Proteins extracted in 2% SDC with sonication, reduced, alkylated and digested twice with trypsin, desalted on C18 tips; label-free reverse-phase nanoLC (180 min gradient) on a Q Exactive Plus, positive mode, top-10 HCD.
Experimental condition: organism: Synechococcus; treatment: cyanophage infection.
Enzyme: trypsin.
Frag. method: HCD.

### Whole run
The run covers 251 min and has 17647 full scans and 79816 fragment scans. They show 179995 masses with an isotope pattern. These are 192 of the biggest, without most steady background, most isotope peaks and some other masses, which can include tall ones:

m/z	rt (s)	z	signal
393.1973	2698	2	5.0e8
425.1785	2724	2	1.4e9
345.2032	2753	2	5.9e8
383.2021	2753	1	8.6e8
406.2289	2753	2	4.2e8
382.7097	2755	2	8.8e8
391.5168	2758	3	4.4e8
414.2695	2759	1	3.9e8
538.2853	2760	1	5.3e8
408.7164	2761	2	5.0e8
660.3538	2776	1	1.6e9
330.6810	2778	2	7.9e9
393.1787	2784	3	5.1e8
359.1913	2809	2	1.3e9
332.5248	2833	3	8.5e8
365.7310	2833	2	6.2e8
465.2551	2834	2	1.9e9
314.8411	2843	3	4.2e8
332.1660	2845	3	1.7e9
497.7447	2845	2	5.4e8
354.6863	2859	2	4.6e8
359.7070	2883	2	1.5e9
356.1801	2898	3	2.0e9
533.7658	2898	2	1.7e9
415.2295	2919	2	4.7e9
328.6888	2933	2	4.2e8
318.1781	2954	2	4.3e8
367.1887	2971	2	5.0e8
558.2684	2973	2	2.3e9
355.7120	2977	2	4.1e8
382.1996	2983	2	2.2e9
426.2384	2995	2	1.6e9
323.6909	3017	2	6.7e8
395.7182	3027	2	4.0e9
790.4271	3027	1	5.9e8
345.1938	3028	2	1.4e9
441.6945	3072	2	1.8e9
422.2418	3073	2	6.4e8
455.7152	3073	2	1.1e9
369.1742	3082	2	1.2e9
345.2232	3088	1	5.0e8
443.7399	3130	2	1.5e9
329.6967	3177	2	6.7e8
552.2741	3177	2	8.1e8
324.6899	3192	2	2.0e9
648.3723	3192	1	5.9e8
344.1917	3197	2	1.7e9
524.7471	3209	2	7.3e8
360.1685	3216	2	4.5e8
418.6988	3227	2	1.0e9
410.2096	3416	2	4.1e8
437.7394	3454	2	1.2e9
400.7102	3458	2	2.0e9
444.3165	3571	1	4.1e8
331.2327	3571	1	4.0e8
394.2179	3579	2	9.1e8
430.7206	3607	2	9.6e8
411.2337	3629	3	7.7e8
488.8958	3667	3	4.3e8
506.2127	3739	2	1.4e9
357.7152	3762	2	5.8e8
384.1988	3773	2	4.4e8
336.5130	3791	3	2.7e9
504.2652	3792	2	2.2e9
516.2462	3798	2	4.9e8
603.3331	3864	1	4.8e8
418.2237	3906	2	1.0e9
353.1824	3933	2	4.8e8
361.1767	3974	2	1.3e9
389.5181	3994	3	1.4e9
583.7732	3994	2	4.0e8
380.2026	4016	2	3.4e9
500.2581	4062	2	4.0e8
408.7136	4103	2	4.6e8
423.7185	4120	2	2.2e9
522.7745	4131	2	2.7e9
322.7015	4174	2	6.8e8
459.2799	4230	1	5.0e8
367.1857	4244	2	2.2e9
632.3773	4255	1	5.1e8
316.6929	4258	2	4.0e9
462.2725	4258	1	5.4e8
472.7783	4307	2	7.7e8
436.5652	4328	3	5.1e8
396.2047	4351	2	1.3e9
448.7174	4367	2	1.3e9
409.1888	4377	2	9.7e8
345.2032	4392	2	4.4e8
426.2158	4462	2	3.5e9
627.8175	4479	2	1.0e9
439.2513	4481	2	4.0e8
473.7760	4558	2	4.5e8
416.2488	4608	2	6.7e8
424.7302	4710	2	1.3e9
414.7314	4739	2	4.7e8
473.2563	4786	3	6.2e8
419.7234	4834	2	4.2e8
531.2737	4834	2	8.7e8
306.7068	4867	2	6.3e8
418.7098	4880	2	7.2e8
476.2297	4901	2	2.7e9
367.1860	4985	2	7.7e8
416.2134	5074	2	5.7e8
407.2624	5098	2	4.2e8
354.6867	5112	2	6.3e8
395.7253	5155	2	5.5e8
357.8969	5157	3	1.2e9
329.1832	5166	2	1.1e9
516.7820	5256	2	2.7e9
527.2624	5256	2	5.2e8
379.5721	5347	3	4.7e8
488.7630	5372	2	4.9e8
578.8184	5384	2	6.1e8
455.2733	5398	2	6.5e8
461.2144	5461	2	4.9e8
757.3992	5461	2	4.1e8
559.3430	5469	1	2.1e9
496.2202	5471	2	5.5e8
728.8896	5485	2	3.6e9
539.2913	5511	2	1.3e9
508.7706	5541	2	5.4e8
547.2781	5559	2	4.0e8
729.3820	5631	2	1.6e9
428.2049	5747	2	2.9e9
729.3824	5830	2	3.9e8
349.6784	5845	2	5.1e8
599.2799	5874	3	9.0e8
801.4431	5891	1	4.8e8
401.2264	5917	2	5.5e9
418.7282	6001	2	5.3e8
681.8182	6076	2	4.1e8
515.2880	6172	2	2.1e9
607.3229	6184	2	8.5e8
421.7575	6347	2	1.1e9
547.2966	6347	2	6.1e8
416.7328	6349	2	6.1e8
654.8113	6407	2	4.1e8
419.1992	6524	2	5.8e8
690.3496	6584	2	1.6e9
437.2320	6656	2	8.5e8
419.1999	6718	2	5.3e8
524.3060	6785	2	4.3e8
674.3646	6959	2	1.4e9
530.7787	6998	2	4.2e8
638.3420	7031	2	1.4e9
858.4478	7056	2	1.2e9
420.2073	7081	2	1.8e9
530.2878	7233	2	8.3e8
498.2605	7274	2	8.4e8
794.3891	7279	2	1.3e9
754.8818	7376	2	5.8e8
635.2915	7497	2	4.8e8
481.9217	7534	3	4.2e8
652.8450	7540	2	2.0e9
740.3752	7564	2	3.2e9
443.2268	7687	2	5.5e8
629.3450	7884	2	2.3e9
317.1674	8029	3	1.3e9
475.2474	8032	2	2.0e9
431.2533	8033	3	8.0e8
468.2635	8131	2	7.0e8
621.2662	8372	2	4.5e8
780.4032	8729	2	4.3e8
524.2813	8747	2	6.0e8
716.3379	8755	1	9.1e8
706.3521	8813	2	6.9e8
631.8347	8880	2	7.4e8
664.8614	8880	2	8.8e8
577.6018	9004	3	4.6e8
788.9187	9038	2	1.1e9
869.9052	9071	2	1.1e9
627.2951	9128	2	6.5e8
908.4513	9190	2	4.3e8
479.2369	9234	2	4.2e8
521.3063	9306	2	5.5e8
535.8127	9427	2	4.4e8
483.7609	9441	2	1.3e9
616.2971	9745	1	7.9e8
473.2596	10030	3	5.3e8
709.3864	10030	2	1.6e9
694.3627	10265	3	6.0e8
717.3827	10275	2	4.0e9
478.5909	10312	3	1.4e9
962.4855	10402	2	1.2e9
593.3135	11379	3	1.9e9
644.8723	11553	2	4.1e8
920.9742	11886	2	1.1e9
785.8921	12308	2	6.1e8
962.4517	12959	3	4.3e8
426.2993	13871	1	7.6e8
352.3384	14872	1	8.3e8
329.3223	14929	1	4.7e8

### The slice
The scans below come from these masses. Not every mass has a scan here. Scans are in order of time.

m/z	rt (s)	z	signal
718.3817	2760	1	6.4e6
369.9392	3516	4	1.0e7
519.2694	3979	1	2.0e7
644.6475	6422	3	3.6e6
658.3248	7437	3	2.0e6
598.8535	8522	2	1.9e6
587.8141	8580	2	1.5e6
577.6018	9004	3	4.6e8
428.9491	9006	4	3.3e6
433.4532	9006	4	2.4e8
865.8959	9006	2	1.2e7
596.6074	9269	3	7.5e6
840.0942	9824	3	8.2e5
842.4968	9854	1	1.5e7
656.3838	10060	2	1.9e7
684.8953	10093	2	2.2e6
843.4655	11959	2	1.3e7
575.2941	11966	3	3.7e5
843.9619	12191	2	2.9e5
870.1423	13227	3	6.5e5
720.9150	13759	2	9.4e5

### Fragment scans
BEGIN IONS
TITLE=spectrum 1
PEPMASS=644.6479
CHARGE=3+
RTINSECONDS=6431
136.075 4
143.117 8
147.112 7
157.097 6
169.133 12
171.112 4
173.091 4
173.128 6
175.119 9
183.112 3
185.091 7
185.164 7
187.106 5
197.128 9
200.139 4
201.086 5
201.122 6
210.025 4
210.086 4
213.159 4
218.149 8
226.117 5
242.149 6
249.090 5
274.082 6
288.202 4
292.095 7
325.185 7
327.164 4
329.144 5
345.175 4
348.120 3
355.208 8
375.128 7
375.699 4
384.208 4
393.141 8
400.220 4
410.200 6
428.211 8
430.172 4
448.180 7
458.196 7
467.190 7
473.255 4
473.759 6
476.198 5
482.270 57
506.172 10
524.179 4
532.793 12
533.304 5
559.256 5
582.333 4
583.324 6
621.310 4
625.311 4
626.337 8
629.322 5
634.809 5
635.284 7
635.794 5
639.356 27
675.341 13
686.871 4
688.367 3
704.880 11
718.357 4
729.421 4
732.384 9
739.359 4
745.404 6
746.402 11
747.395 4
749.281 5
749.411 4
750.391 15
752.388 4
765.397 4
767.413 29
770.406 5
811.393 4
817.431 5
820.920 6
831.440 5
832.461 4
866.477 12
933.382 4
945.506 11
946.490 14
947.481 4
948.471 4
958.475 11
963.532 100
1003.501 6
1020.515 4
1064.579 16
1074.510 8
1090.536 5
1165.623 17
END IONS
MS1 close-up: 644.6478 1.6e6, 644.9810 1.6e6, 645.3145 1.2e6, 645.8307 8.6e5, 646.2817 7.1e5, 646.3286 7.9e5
Peptide: GSM[+15.9949]TMGSVTTPVQGNLHAK - high, 99%
Assigned peaks: 963.532 y9; 482.270 y9++; 767.413 y7; 639.356 y6; 1165.623 y11; 1064.579 y10; 750.391 y7-NH3; 169.133 internal-PV-CO; 866.477 y8; 532.793 y10++; 704.880 y14++; 506.172 b5-H2O; 197.128 internal-PV; 355.208 y3; 393.141 b4; 218.149 y2; 292.095 b3; 325.185 internal-PVQ; 375.128 b4-H2O; 147.112 y1; 820.920 y16++; 473.759 y9-NH3++; 201.122 y2-NH3; 274.082 b3-H2O; 187.106 internal-SV; 249.090 internal-M[+15.9949]T; 329.144 b4-CH4SO; 524.179 b5; 200.139 y2-H2O; 345.175 internal-GSVT; 384.208 y7++; 582.333 y5; 375.699 y7-NH3++

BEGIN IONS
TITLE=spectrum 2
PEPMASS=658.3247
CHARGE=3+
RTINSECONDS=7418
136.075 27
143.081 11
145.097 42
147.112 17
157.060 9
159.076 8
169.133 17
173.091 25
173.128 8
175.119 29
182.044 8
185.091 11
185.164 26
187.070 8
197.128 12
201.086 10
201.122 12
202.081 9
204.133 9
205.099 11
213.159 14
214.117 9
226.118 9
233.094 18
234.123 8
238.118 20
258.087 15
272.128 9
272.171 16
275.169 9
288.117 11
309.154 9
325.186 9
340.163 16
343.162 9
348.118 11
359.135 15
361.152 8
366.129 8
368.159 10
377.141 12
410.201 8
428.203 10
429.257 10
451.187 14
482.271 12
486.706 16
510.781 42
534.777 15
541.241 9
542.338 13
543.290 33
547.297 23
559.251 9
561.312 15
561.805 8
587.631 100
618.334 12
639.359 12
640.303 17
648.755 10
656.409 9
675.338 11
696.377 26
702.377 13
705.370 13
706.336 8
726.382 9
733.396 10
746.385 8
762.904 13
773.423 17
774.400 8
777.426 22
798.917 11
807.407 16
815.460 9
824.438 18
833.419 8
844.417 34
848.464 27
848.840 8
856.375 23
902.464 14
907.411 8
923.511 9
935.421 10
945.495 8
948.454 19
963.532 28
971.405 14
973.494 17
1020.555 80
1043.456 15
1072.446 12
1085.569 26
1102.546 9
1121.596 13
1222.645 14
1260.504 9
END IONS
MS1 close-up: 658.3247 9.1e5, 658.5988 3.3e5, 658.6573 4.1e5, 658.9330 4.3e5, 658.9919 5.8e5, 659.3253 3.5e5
Peptide: GSMTMGSVTTPVQGNLH[+57.0215]AK - low, 40%; else GSMTMGSVTTPVQGNLHAK[+57.0215] - very low, 25%
The site of the modification is ambiguous.
Assigned peaks for the first candidate: 1020.555 y9; 510.781 y9++; 696.377 y6; 824.438 y7; 147.112 y1; 807.407 y7-NH3; 359.135 b4-H2O; 258.087 b3-H2O; 561.312 y10++; 1222.645 y11; 1121.596 y10; 639.359 y5; 201.122 y2-NH3; 798.917 y15++; 733.396 y14++; 923.511 y8; 325.186 internal-PVQ

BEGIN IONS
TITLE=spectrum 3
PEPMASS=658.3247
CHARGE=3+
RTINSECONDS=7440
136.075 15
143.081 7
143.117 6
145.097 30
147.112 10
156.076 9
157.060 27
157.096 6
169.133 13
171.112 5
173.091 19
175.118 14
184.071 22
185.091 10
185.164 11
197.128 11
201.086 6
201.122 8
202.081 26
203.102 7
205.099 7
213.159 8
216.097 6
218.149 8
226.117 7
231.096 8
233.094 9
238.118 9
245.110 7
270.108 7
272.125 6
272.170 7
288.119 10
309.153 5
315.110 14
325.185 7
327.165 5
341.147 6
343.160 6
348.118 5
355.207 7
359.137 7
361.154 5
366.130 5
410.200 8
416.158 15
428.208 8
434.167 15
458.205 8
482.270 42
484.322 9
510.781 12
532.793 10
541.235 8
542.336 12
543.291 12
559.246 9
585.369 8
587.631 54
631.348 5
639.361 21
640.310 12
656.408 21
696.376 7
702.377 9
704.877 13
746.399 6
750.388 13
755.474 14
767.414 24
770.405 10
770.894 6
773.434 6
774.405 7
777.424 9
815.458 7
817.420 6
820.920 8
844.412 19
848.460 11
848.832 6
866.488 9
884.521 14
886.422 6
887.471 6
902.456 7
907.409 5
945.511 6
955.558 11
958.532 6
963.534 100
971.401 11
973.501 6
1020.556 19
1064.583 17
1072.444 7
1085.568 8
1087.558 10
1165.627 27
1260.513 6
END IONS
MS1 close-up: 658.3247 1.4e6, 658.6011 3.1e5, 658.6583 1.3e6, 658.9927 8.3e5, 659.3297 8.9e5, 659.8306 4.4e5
Against scan 1, this peptide measures about 41.03 Da heavier. Recurring here: scan 1's y8, y9, y9++, y10, y10++, y11, y14++ and y16++. Shifted by that mass: that scan's b4 to 434.167.
Peptide: [+57.0215]-GSMTMGSVTTPVQGNLHAK - medium, 70%
Assigned peaks: 963.534 y9; 482.270 y9++; 1165.627 y11; 202.081 b2; 767.414 y7; 184.071 b2-H2O; 639.361 y6; 1064.583 y10; 416.158 b4-H2O; 434.167 b4; 315.110 b3-H2O; 704.877 y14++; 750.388 y7-NH3; 147.112 y1; 532.793 y10++; 770.405 y15++; 866.488 y8; 218.149 y2; 820.920 y16++; 201.122 y2-NH3; 325.185 internal-PVQ; 355.207 y3

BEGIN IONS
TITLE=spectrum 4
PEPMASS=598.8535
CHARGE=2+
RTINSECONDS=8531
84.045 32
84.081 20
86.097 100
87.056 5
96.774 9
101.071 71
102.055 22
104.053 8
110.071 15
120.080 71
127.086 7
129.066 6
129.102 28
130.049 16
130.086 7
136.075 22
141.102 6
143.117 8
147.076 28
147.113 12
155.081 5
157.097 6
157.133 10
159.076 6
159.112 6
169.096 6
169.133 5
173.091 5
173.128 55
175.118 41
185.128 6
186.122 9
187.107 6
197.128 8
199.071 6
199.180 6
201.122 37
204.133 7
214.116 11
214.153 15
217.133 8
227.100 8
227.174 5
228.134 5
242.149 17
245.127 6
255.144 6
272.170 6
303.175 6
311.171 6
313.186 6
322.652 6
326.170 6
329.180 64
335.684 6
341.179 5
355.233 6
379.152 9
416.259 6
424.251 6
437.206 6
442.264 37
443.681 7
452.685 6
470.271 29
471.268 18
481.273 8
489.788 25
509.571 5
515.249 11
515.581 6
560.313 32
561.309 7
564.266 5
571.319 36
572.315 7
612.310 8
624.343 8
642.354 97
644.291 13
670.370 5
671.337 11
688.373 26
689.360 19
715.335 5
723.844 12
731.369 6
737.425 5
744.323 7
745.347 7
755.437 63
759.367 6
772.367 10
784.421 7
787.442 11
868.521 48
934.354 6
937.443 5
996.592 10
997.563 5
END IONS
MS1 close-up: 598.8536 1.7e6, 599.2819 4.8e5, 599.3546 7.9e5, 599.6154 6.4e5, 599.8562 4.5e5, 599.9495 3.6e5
Peptide: SLQLIATPTPR - high, 99%
Assigned peaks: 86.097 L/I immonium; 642.354 y6; 101.071 Q immonium; 329.180 b3; 755.437 y7; 173.128 a2; 868.521 y8; 175.118 y1; 201.122 b2; 442.264 b4; 571.319 y5; 84.045 Q-NH3 immonium; 470.271 y4; 489.788 y9-H2O++; 242.149 internal-LQ; 214.153 internal-LQ-CO; 157.133 internal-IA-CO; 624.343 y6-H2O; 355.233 internal-LQL; 199.180 internal-LI-CO; 255.144 y2-NH3; 424.251 b4-H2O; 185.128 internal-IA; 272.170 y2; 311.171 b3-H2O; 227.174 internal-LI; 155.081 internal-AT-H2O; 173.091 internal-AT; 737.425 y7-H2O

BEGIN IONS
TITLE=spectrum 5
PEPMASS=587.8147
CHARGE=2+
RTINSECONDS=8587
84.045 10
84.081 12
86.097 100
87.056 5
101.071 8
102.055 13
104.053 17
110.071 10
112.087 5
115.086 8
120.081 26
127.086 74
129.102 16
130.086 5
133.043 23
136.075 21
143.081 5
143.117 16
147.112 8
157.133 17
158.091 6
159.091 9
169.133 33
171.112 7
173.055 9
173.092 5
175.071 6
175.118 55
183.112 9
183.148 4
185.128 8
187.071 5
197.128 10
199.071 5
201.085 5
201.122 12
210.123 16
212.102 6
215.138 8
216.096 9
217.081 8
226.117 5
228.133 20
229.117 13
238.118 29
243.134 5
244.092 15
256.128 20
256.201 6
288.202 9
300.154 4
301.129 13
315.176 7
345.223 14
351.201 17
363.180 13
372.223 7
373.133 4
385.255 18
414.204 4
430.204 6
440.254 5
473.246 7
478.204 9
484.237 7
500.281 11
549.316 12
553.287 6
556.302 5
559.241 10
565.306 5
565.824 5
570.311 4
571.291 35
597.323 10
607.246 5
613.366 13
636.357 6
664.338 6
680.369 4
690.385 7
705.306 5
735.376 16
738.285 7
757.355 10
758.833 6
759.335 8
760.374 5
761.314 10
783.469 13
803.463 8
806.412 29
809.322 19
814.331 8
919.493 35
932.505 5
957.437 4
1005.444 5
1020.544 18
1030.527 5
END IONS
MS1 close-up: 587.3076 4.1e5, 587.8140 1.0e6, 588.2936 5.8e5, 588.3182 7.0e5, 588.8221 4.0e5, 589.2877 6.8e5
Peptide: SSSEGLIDPLR picked at isotope +1 - fairly high, 90%
Assigned peaks: 86.097 L/I immonium; 175.118 y1; 385.255 y3; 244.092 b3-H2O; 783.469 y7; 613.366 y5; 102.055 E immonium; 500.281 y4; 84.045 E-H2O immonium; 288.202 y2; 158.091 y1-NH3; 175.071 b2; 112.087 R-NH3 immonium; 300.154 internal-EGL; 373.133 b4-H2O

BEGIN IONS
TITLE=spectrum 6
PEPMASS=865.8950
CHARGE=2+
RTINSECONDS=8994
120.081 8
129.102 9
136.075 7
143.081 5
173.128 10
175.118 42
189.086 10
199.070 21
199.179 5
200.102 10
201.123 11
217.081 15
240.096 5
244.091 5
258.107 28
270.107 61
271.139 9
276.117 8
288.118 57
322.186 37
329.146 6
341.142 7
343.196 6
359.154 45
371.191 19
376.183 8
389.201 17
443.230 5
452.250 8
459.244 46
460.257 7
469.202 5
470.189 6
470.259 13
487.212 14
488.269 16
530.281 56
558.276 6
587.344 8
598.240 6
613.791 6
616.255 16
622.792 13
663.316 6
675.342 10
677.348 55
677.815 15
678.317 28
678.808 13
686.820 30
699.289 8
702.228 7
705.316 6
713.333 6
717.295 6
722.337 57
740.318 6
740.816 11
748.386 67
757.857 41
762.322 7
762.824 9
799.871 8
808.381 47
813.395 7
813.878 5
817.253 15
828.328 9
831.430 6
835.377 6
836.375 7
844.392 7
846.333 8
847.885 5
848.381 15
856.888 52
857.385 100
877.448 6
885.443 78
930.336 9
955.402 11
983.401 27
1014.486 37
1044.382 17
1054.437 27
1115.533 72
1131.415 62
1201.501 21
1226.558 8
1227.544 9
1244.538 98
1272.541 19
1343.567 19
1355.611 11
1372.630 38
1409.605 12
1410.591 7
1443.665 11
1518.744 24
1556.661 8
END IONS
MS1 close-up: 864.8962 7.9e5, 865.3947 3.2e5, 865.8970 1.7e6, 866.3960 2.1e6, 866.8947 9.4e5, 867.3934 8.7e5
Peptide: DTAAQETEHAFAHFR - high, 99%
Assigned peaks: 857.385 precursor-NH3++; 885.443 y7; 1115.533 y9; 748.386 y6; 270.107 b3-H2O; 288.118 b3; 722.337 y12++; 530.281 y4; 677.348 y5; 856.888 precursor-H2O++; 808.381 y14++; 459.244 y3; 359.154 b4; 175.118 y1; 757.857 y13++; 1372.630 y11; 1014.486 y8; 322.186 y2; 686.820 y11++; 258.107 internal-QE; 1054.437 b10; 983.401 b9; 1201.501 b11; 199.070 b2-H2O; 1272.541 b12; 616.255 b6; 677.815 y11-H2O++; 217.081 b2; 487.212 b5; 622.792 y10++; 1409.605 b13; 1443.665 y12; 955.402 a9; 1355.611 y11-NH3; 189.086 a2; 200.102 internal-AQ; 828.328 b8-H2O; 271.139 internal-AAQ; 1227.544 y10-NH3; 1226.558 y10-H2O; 1556.661 b14; 699.289 b7-H2O; 120.081 F immonium; 799.871 y14-NH3++; 341.142 b4-H2O; 717.295 b7; 598.240 b6-H2O; 613.791 y10-H2O++; 329.146 internal-AQE; 713.333 y12-H2O++; 470.189 b5-NH3; 143.081 internal-AA; 469.202 b5-H2O; 240.096 internal-QE-H2O

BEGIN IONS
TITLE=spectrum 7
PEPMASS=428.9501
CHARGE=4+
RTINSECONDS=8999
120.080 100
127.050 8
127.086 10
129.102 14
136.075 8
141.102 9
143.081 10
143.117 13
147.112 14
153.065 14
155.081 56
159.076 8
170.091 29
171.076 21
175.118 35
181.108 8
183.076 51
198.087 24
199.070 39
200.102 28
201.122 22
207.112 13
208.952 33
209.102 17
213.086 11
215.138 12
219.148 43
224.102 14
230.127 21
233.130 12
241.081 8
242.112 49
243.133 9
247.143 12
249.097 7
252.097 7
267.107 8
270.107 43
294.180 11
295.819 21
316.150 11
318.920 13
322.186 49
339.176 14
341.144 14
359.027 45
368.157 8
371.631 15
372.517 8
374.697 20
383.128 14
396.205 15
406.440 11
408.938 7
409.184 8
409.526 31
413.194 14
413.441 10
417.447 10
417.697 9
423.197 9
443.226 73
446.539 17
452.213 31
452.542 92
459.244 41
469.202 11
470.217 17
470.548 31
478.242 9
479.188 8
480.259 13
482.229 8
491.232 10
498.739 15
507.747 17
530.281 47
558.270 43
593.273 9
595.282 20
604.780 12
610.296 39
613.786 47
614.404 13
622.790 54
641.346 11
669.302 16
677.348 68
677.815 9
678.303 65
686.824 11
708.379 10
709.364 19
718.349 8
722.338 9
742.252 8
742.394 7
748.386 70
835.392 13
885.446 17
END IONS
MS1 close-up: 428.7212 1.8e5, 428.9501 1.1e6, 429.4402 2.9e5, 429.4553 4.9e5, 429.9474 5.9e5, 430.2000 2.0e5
Against scan 6, the neutral mass is about 18.00 Da lighter. Shared peaks include that scan's y3, y4, y5, y6, y7, y10++, y11++ and y12++. Moved by the same mass: that scan's b2 to 199.070, b3 to 270.107, b4 to 341.144, b5 to 469.202.
Peptide: D[-18.0106]TAAQETEHAFAHFR - low, 55%; else DT[-18.0106]AAQETEHAFAHFR - very low, 30%
The site of the modification is ambiguous.
Assigned peaks for the first candidate: 120.080 F immonium; 443.226 y7++; 748.386 y6; 677.348 y5; 678.303 y11-NH3++; 622.790 y10++; 322.186 y2; 242.112 a3; 530.281 y4; 613.786 y10-H2O++; 270.107 b3; 558.270 y9++; 459.244 y3; 199.070 b2; 175.118 y1; 200.102 internal-AQ; 295.819 y7+++; 230.127 y3++; 171.076 a2; 374.697 y6++; 209.102 internal-HA; 507.747 y8++; 885.446 y7; 498.739 y8-H2O++; 339.176 y5++; 341.144 b4; 686.824 y11++; 469.202 b5; 143.081 internal-AA; 677.815 y11-H2O++; 722.338 y12++; 267.107 internal-EH; 372.517 y9+++; 181.108 internal-HA-CO; 368.157 internal-TEH; 249.097 internal-EH-H2O; 252.097 b3-H2O

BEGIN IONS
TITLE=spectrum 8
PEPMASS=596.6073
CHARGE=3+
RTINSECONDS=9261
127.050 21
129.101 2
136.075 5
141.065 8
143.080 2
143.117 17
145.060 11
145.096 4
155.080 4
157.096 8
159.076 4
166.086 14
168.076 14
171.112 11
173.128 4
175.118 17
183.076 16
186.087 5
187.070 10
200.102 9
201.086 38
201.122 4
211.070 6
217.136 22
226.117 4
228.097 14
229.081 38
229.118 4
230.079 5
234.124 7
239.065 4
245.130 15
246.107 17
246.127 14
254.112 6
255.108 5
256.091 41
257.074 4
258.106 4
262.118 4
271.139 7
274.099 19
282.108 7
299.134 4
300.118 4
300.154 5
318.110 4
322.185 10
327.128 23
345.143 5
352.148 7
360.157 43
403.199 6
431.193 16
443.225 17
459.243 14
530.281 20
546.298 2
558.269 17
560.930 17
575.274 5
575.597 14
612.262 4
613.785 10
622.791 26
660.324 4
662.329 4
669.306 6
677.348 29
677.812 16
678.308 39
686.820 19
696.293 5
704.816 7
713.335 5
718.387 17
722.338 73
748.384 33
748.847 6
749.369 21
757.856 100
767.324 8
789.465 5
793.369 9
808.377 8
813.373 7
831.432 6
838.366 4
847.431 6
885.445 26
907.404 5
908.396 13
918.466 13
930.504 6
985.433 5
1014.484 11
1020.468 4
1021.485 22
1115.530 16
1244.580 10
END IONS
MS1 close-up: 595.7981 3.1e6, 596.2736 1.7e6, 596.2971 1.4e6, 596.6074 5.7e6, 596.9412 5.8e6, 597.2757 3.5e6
Compared with scan 6, this peptide measures about 57.02 Da heavier. The peaks in common include that scan's y7, y8, y9, y10++, y11++, y12++, y13++ and y14++. Shifted by that mass: scan 6's b2 to 274.099.
Peptide: [+57.0215]-DTAAQETEHAFAHFR - medium, 70%; else D[+57.0215]TAAQETEHAFAHFR - very low, 20%
The site of the modification is ambiguous.
Assigned peaks for the first candidate: 757.856 y13++; 722.338 y12++; 256.091 b2-H2O; 678.308 y11-NH3++; 748.384 y6; 677.348 y5; 622.791 y10++; 885.445 y7; 327.128 b3-H2O; 530.281 y4; 686.820 y11++; 274.099 b2; 443.225 y7++; 558.269 y9++; 175.118 y1; 246.107 a2; 1115.530 y9; 677.812 y11-H2O++; 459.243 y3; 145.060 a1; 1014.484 y8; 1244.580 y10; 613.785 y10-H2O++; 322.185 y2; 200.102 internal-AQ; 808.377 y14++; 271.139 internal-AAQ; 748.847 y13-H2O++; 713.335 y12-H2O++; 660.324 y5-NH3; 258.106 internal-QE; 143.080 internal-AA

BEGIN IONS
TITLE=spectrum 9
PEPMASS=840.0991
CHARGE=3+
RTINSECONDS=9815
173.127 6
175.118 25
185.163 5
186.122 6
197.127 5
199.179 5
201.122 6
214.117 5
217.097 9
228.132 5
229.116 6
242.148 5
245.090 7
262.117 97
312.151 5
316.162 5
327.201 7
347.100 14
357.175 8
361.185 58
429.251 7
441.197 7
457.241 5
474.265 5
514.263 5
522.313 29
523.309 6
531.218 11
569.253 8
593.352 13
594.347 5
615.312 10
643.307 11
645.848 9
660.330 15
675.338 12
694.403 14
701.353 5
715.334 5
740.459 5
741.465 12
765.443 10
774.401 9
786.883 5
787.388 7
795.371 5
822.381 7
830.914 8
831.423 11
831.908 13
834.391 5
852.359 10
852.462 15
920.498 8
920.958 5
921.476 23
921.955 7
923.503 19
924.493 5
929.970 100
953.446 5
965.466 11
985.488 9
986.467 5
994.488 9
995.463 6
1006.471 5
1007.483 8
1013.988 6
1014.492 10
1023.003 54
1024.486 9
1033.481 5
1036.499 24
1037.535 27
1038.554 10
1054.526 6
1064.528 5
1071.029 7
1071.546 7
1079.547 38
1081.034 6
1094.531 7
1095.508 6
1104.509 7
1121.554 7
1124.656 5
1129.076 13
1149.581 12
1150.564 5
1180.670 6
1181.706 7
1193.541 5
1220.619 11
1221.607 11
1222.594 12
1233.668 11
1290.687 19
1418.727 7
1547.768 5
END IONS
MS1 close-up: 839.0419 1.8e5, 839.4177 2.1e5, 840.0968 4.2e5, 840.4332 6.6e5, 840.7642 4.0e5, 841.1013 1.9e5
Peptide: FNVLGEPVDEQGPVNASATAPIHR - fairly high, 90%
Assigned peaks: 929.970 y18++; 262.117 b2; 361.185 b3; 1023.003 y20++; 1079.547 y21++; 522.313 y4; 1037.535 y10; 175.118 y1; 923.503 y9; 1290.687 y13; 852.462 y8; 660.330 b6; 694.403 y6; 1129.076 y22++; 831.908 y16++; 593.352 y5; 1233.668 y12; 643.307 b6-NH3; 765.443 y7; 1014.492 y20-NH3++; 994.488 y19++; 645.848 y13++; 774.401 y15++; 985.488 y19-H2O++; 569.253 internal-PVDEQ; 441.197 internal-EPVD; 1418.727 y14; 245.090 b2-NH3; 327.201 internal-NVL; 1071.029 y21-NH3++; 1013.988 y20-H2O++; 186.122 internal-NV-CO; 920.958 y18-H2O++; 214.117 internal-NV; 701.353 y14-NH3++; 1547.768 y15; 474.265 b4; 197.127 internal-PV; 514.263 b5-NH3; 457.241 b4-NH3

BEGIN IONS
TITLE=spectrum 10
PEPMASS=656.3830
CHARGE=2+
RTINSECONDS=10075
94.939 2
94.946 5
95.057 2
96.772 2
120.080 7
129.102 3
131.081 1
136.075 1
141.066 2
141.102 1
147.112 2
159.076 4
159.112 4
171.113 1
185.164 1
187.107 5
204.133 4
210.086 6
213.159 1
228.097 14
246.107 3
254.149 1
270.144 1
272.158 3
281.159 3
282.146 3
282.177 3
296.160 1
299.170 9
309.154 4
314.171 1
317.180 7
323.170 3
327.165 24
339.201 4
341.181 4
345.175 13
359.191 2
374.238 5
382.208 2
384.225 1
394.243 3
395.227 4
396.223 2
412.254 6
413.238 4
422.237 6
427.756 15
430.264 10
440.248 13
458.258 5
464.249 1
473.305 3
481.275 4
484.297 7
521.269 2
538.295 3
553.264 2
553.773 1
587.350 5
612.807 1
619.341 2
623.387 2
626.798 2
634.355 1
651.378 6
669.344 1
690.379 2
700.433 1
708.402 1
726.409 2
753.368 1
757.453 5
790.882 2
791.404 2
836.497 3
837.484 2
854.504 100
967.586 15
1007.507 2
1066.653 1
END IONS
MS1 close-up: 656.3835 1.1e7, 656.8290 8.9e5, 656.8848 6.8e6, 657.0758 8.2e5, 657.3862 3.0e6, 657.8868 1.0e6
Peptide: GTSVLPGINVGIGK - high, 99%
Assigned peaks: 854.504 y9; 327.165 b4-H2O; 427.756 y9++; 967.586 y10; 228.097 b3-H2O; 440.248 b5-H2O; 345.175 b4; 430.264 a5; 484.297 y10++; 317.180 a4; 587.350 y6; 757.453 y8; 374.238 y4; 187.107 y2-NH3; 458.258 b5; 204.133 y2; 481.275 internal-PGINV; 159.076 b2; 246.107 b3; 129.102 y1-H2O; 473.305 y5; 538.295 internal-PGINVG; 837.484 y9-NH3; 147.112 y1; 382.208 internal-PGIN; 141.066 b2-H2O; 213.159 internal-VL; 1066.653 y11; 185.164 internal-VL-CO; 131.081 a2; 384.225 internal-GINV; 700.433 y7; 171.113 internal-GI

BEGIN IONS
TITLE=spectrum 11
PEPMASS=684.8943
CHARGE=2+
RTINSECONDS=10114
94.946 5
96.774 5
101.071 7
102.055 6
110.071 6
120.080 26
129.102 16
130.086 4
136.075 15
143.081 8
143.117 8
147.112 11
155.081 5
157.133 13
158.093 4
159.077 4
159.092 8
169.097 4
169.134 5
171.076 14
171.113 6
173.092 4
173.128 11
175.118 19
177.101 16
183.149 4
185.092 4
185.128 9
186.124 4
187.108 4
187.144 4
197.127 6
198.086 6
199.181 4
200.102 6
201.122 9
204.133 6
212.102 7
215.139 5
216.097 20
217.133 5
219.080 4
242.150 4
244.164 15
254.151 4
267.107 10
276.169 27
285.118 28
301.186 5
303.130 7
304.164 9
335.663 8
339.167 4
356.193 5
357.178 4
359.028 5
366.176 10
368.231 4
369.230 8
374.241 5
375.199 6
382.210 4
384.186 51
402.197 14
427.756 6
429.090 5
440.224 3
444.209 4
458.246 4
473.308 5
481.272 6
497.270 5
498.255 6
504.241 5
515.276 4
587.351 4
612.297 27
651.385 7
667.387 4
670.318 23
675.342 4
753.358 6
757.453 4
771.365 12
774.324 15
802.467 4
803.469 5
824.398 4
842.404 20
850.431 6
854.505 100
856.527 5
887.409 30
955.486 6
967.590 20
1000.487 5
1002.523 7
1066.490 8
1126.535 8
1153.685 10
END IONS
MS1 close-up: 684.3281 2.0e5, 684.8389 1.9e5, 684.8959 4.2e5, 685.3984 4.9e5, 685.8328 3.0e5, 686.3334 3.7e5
Compared with scan 10, this peptide measures about 57.02 Da heavier. Shared peaks include scan 10's y2, y4, y5, y6, y8, y9, y9++ and y10. Moved by the same mass: scan 10's b2 to 216.097, b3 to 303.130, b4 to 402.197, b5 to 515.276.
Peptide: [+57.0215]-GTSVLPGINVGIGK - low, 60%
Assigned peaks: 854.505 y9; 384.186 b4-H2O; 285.118 b3-H2O; 216.097 b2; 967.590 y10; 129.102 y1-H2O; 402.197 b4; 147.112 y1; 1153.685 y12; 303.130 b3; 204.133 y2; 427.756 y9++; 198.086 b2-H2O; 481.272 internal-PGINV; 374.241 y4; 497.270 b5-H2O; 473.308 y5; 757.453 y8; 187.108 y2-NH3; 130.086 y1-NH3; 382.210 internal-PGIN; 515.276 b5; 587.351 y6; 186.124 y2-H2O

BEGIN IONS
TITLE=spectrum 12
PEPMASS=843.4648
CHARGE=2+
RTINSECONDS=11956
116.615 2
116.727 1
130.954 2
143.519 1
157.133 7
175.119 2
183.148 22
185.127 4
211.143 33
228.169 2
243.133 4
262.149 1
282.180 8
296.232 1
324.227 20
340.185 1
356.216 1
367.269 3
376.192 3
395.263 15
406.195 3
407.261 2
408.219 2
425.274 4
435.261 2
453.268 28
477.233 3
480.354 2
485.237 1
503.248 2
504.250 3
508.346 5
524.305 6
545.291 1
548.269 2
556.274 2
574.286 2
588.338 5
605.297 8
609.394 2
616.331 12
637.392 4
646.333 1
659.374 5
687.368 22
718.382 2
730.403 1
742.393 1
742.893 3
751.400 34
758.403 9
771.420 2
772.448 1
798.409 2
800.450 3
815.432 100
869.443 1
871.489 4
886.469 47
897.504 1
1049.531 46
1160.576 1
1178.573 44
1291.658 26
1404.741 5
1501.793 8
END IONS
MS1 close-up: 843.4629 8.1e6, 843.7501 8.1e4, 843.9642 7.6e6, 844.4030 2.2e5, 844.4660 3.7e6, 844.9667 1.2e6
Peptide: AIPLLEYAPITQNSR - high, 99%
Assigned peaks: 815.432 y7; 886.469 y8; 1049.531 y9; 1178.573 y10; 751.400 y13++; 211.143 internal-IP; 453.268 internal-PLLE; 1291.658 y11; 687.368 internal-PLLEYA; 183.148 internal-IP-CO; 324.227 internal-IPL; 395.263 b4; 616.331 internal-PLLEY; 282.180 b3; 605.297 y5; 1501.793 y13; 157.133 a2; 508.346 b5; 1404.741 y12; 637.392 b6; 185.127 b2; 243.133 internal-LE; 871.489 b8; 504.250 y4; 406.195 internal-LEY; 477.233 internal-LEYA; 367.269 a4; 800.450 b7; 376.192 y3; 742.893 y13-NH3++; 798.409 y7-NH3; 718.382 y6; 175.119 y1; 480.354 a5; 408.219 y7++; 609.394 a6; 742.393 y13-H2O++; 646.333 y11++; 869.443 y8-NH3; 262.149 y2; 356.216 internal-LLE

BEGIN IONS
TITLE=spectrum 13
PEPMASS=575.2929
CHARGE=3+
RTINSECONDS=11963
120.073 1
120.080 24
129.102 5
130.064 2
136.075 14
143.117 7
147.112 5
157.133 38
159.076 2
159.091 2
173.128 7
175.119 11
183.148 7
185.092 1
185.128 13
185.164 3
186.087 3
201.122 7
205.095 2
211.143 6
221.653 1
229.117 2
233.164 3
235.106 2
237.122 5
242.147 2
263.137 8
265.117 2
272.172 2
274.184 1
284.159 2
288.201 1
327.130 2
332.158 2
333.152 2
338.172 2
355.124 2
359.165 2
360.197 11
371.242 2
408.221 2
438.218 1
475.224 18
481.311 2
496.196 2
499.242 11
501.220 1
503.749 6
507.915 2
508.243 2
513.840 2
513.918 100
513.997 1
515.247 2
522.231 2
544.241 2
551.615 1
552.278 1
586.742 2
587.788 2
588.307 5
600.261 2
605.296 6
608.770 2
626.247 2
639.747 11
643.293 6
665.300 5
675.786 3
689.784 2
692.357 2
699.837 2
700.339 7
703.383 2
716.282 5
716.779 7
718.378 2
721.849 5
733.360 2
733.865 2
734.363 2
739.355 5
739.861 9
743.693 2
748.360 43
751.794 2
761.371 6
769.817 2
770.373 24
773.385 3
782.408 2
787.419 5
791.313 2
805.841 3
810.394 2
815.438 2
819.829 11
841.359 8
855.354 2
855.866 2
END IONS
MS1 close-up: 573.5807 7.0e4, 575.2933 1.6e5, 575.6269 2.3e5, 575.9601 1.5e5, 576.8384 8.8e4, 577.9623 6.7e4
Against scan 12, this peptide measures about 37.94 Da heavier. Shared peaks include that scan's b2, y1, y5, y6, y7 and y7++. Moved by the same mass, divided by the ion's charge: scan 12's y11++ to 665.300, y13++ to 770.373.
Peptide: AIPLLEYAPITQNSR with a calcium ion in place of two protons (+37.947 Da) (unlocalised) - fairly high, 90%
Assigned peaks: 513.918 y13+++; 157.133 a2; 770.373 y13++; 136.075 Y immonium; 185.128 b2; 175.119 y1; 605.296 y5; 761.371 y13-H2O++; 665.300 y11++; 721.849 y12++; 815.438 y7; 359.165 y3-NH3; 332.158 internal-YAP; 408.221 y7++; 718.378 y6; 608.770 y10++; 600.261 y10-NH3++; 551.615 y14+++

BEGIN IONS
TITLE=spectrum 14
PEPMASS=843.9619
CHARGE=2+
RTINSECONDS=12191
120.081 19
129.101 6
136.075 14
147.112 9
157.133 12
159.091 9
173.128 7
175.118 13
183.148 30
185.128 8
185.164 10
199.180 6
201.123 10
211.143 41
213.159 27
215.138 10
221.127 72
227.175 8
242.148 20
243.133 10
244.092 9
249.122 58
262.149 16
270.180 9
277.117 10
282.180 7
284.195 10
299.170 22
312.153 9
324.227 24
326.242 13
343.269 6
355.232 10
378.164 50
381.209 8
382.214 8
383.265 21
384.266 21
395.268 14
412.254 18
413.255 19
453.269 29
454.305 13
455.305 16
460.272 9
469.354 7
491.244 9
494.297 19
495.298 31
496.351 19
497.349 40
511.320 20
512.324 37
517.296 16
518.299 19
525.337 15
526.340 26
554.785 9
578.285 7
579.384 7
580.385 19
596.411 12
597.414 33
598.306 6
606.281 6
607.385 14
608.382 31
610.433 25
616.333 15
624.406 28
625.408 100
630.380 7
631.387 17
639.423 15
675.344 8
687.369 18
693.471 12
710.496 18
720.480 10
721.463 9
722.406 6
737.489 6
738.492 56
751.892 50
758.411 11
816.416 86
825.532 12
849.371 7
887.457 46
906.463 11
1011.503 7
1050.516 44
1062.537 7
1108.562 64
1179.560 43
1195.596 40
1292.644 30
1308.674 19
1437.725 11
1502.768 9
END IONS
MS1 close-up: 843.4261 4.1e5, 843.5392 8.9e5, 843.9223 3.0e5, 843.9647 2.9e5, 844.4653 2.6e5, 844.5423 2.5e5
Against scan 12, this peptide measures about 0.99 Da heavier. The peaks in common include that scan's b2, b3, b4, y1 and y2. Moved by the same mass: that scan's y5 to 606.281, y7 to 816.416, y8 to 887.457, y9 to 1050.516, y10 to 1179.560.
Peptide: AIPLLEYAPITQN[+0.9840]SR - medium, 75%; else AIPLLEYAPITQ[+0.9840]NSR - very low, 10%
The site of the modification is ambiguous.
Assigned peaks for the first candidate: 816.416 y7; 751.892 y13++; 887.457 y8; 1050.516 y9; 1179.560 y10; 1292.644 y11; 262.149 y2; 136.075 Y immonium; 395.268 b4; 175.118 y1; 157.133 a2; 1502.768 y13; 185.128 b2; 282.180 b3; 606.281 y5

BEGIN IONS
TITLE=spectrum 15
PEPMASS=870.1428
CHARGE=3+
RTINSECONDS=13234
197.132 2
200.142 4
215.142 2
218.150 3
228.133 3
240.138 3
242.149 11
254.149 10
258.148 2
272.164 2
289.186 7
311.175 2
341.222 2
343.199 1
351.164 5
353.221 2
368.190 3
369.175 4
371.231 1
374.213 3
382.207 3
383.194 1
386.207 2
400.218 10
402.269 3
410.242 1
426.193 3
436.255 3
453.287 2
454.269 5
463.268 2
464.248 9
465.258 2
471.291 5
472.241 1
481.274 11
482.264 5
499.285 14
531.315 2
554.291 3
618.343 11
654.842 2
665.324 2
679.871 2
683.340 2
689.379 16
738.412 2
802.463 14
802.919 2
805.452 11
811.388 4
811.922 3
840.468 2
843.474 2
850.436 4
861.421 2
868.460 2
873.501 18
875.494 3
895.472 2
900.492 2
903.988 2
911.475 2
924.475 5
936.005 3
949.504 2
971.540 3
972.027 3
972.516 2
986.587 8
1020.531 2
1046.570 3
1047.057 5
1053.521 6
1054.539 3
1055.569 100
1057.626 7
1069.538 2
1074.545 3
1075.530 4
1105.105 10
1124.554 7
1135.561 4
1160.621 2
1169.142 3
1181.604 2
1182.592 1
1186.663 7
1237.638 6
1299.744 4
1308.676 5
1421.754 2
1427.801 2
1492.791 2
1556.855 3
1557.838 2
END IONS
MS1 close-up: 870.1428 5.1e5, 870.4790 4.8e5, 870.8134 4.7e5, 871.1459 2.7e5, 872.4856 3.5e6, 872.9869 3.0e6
Peptide: GTIQVPAAADKEQLEALALASEIAAK - high, 99%
Assigned peaks: 1055.569 y21++; 873.501 y9; 689.379 y7; 802.463 y8; 499.285 b5; 481.274 b5-H2O; 242.149 internal-IQ; 618.343 y6; 400.218 b4; 1105.105 y22++; 254.149 b3-H2O; 986.587 y10; 1057.626 y11; 289.186 y3; 1186.663 y12; 924.475 b10; 482.264 b5-NH3; 1047.057 y21-NH3++; 471.291 a5; 1299.744 y13; 1556.855 y15; 402.269 y4; 811.922 b16++; 936.005 y18++; 382.207 b4-H2O; 1046.570 y21-H2O++; 554.291 internal-PAAADK; 1169.142 y23++; 228.133 internal-QV; 218.150 y2; 272.164 b3; 1160.621 b23++; 531.315 y5; 868.460 b17++; 903.988 b18++; 1427.801 y14; 738.412 b8; 900.492 y17++; 802.919 b16-H2O++; 1181.604 b12; 895.472 b18-NH3++; 343.199 internal-TIQ; 383.194 b4-NH3

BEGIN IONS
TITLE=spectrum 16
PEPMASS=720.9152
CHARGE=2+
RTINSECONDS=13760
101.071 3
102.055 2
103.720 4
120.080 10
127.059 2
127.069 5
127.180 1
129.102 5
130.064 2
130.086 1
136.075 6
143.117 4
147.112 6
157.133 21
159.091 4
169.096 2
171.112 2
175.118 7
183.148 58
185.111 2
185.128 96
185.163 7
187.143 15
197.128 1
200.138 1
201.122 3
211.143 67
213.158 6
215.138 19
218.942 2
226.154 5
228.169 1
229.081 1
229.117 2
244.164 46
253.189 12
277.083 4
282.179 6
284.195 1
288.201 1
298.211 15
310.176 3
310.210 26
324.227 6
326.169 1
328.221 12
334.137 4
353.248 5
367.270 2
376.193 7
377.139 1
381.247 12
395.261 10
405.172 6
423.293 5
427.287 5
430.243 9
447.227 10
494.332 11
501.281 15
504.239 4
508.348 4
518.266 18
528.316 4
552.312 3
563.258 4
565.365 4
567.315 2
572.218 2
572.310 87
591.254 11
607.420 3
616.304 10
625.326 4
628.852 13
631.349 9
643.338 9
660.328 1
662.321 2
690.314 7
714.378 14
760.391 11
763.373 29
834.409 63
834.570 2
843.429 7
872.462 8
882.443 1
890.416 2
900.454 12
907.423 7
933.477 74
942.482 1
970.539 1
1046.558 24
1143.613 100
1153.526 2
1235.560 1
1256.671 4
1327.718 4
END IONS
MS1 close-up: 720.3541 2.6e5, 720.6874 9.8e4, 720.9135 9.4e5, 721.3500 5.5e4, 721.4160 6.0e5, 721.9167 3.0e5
Peptide: LALPLVAFDAWPK - high, 99%
Assigned peaks: 1143.613 y10; 185.128 b2; 572.310 y10++; 933.477 y8; 211.143 internal-LP; 834.409 y7; 183.148 internal-LP-CO; 244.164 y2; 763.373 y6; 310.210 internal-PLV; 1046.558 y9; 157.133 a2; 501.281 y4; 298.211 b3; 628.852 y11++; 381.247 internal-PLVA; 120.080 F immonium; 395.261 b4; 616.304 y5; 430.243 y3; 643.338 internal-PLVAFD; 185.163 internal-LV-CO; 147.112 y1; 324.227 internal-LPL; 405.172 internal-AFDA; 282.179 internal-ALP; 213.158 internal-LV; 226.154 y2-H2O; 129.102 y1-H2O; 423.293 internal-LPLV; 143.117 internal-VA-CO; 508.348 b5; 528.316 internal-PLVAF; 334.137 internal-AFD; 159.091 W immonium; 607.420 b6; 367.270 a4; 171.112 internal-VA; 284.195 internal-LVA; 130.086 y1-NH3

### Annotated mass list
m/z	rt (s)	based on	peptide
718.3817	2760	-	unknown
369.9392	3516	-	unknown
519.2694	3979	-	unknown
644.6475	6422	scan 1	GSM[+15.9949]TMGSVTTPVQGNLHAK
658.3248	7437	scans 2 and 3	[+57.0215]-GSMTMGSVTTPVQGNLHAK (uncertain)
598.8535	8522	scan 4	SLQLIATPTPR
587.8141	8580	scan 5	SSSEGLIDPLR picked at isotope +1
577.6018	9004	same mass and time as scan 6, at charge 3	DTAAQETEHAFAHFR
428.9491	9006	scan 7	D[-18.0106]TAAQETEHAFAHFR (site uncertain)
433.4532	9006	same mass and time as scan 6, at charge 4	DTAAQETEHAFAHFR
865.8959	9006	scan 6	DTAAQETEHAFAHFR
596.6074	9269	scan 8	[+57.0215]-DTAAQETEHAFAHFR (site uncertain)
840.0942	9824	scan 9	FNVLGEPVDEQGPVNASATAPIHR
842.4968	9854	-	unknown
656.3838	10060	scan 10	GTSVLPGINVGIGK
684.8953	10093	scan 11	[+57.0215]-GTSVLPGINVGIGK (uncertain)
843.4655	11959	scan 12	AIPLLEYAPITQNSR
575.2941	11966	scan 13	AIPLLEYAPITQNSR with a calcium ion in place of two protons (+37.947 Da); the site is not settled
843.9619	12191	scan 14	AIPLLEYAPITQN[+0.9840]SR (site uncertain)
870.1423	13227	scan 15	GTIQVPAAADKEQLEALALASEIAAK
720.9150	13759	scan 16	LALPLVAFDAWPK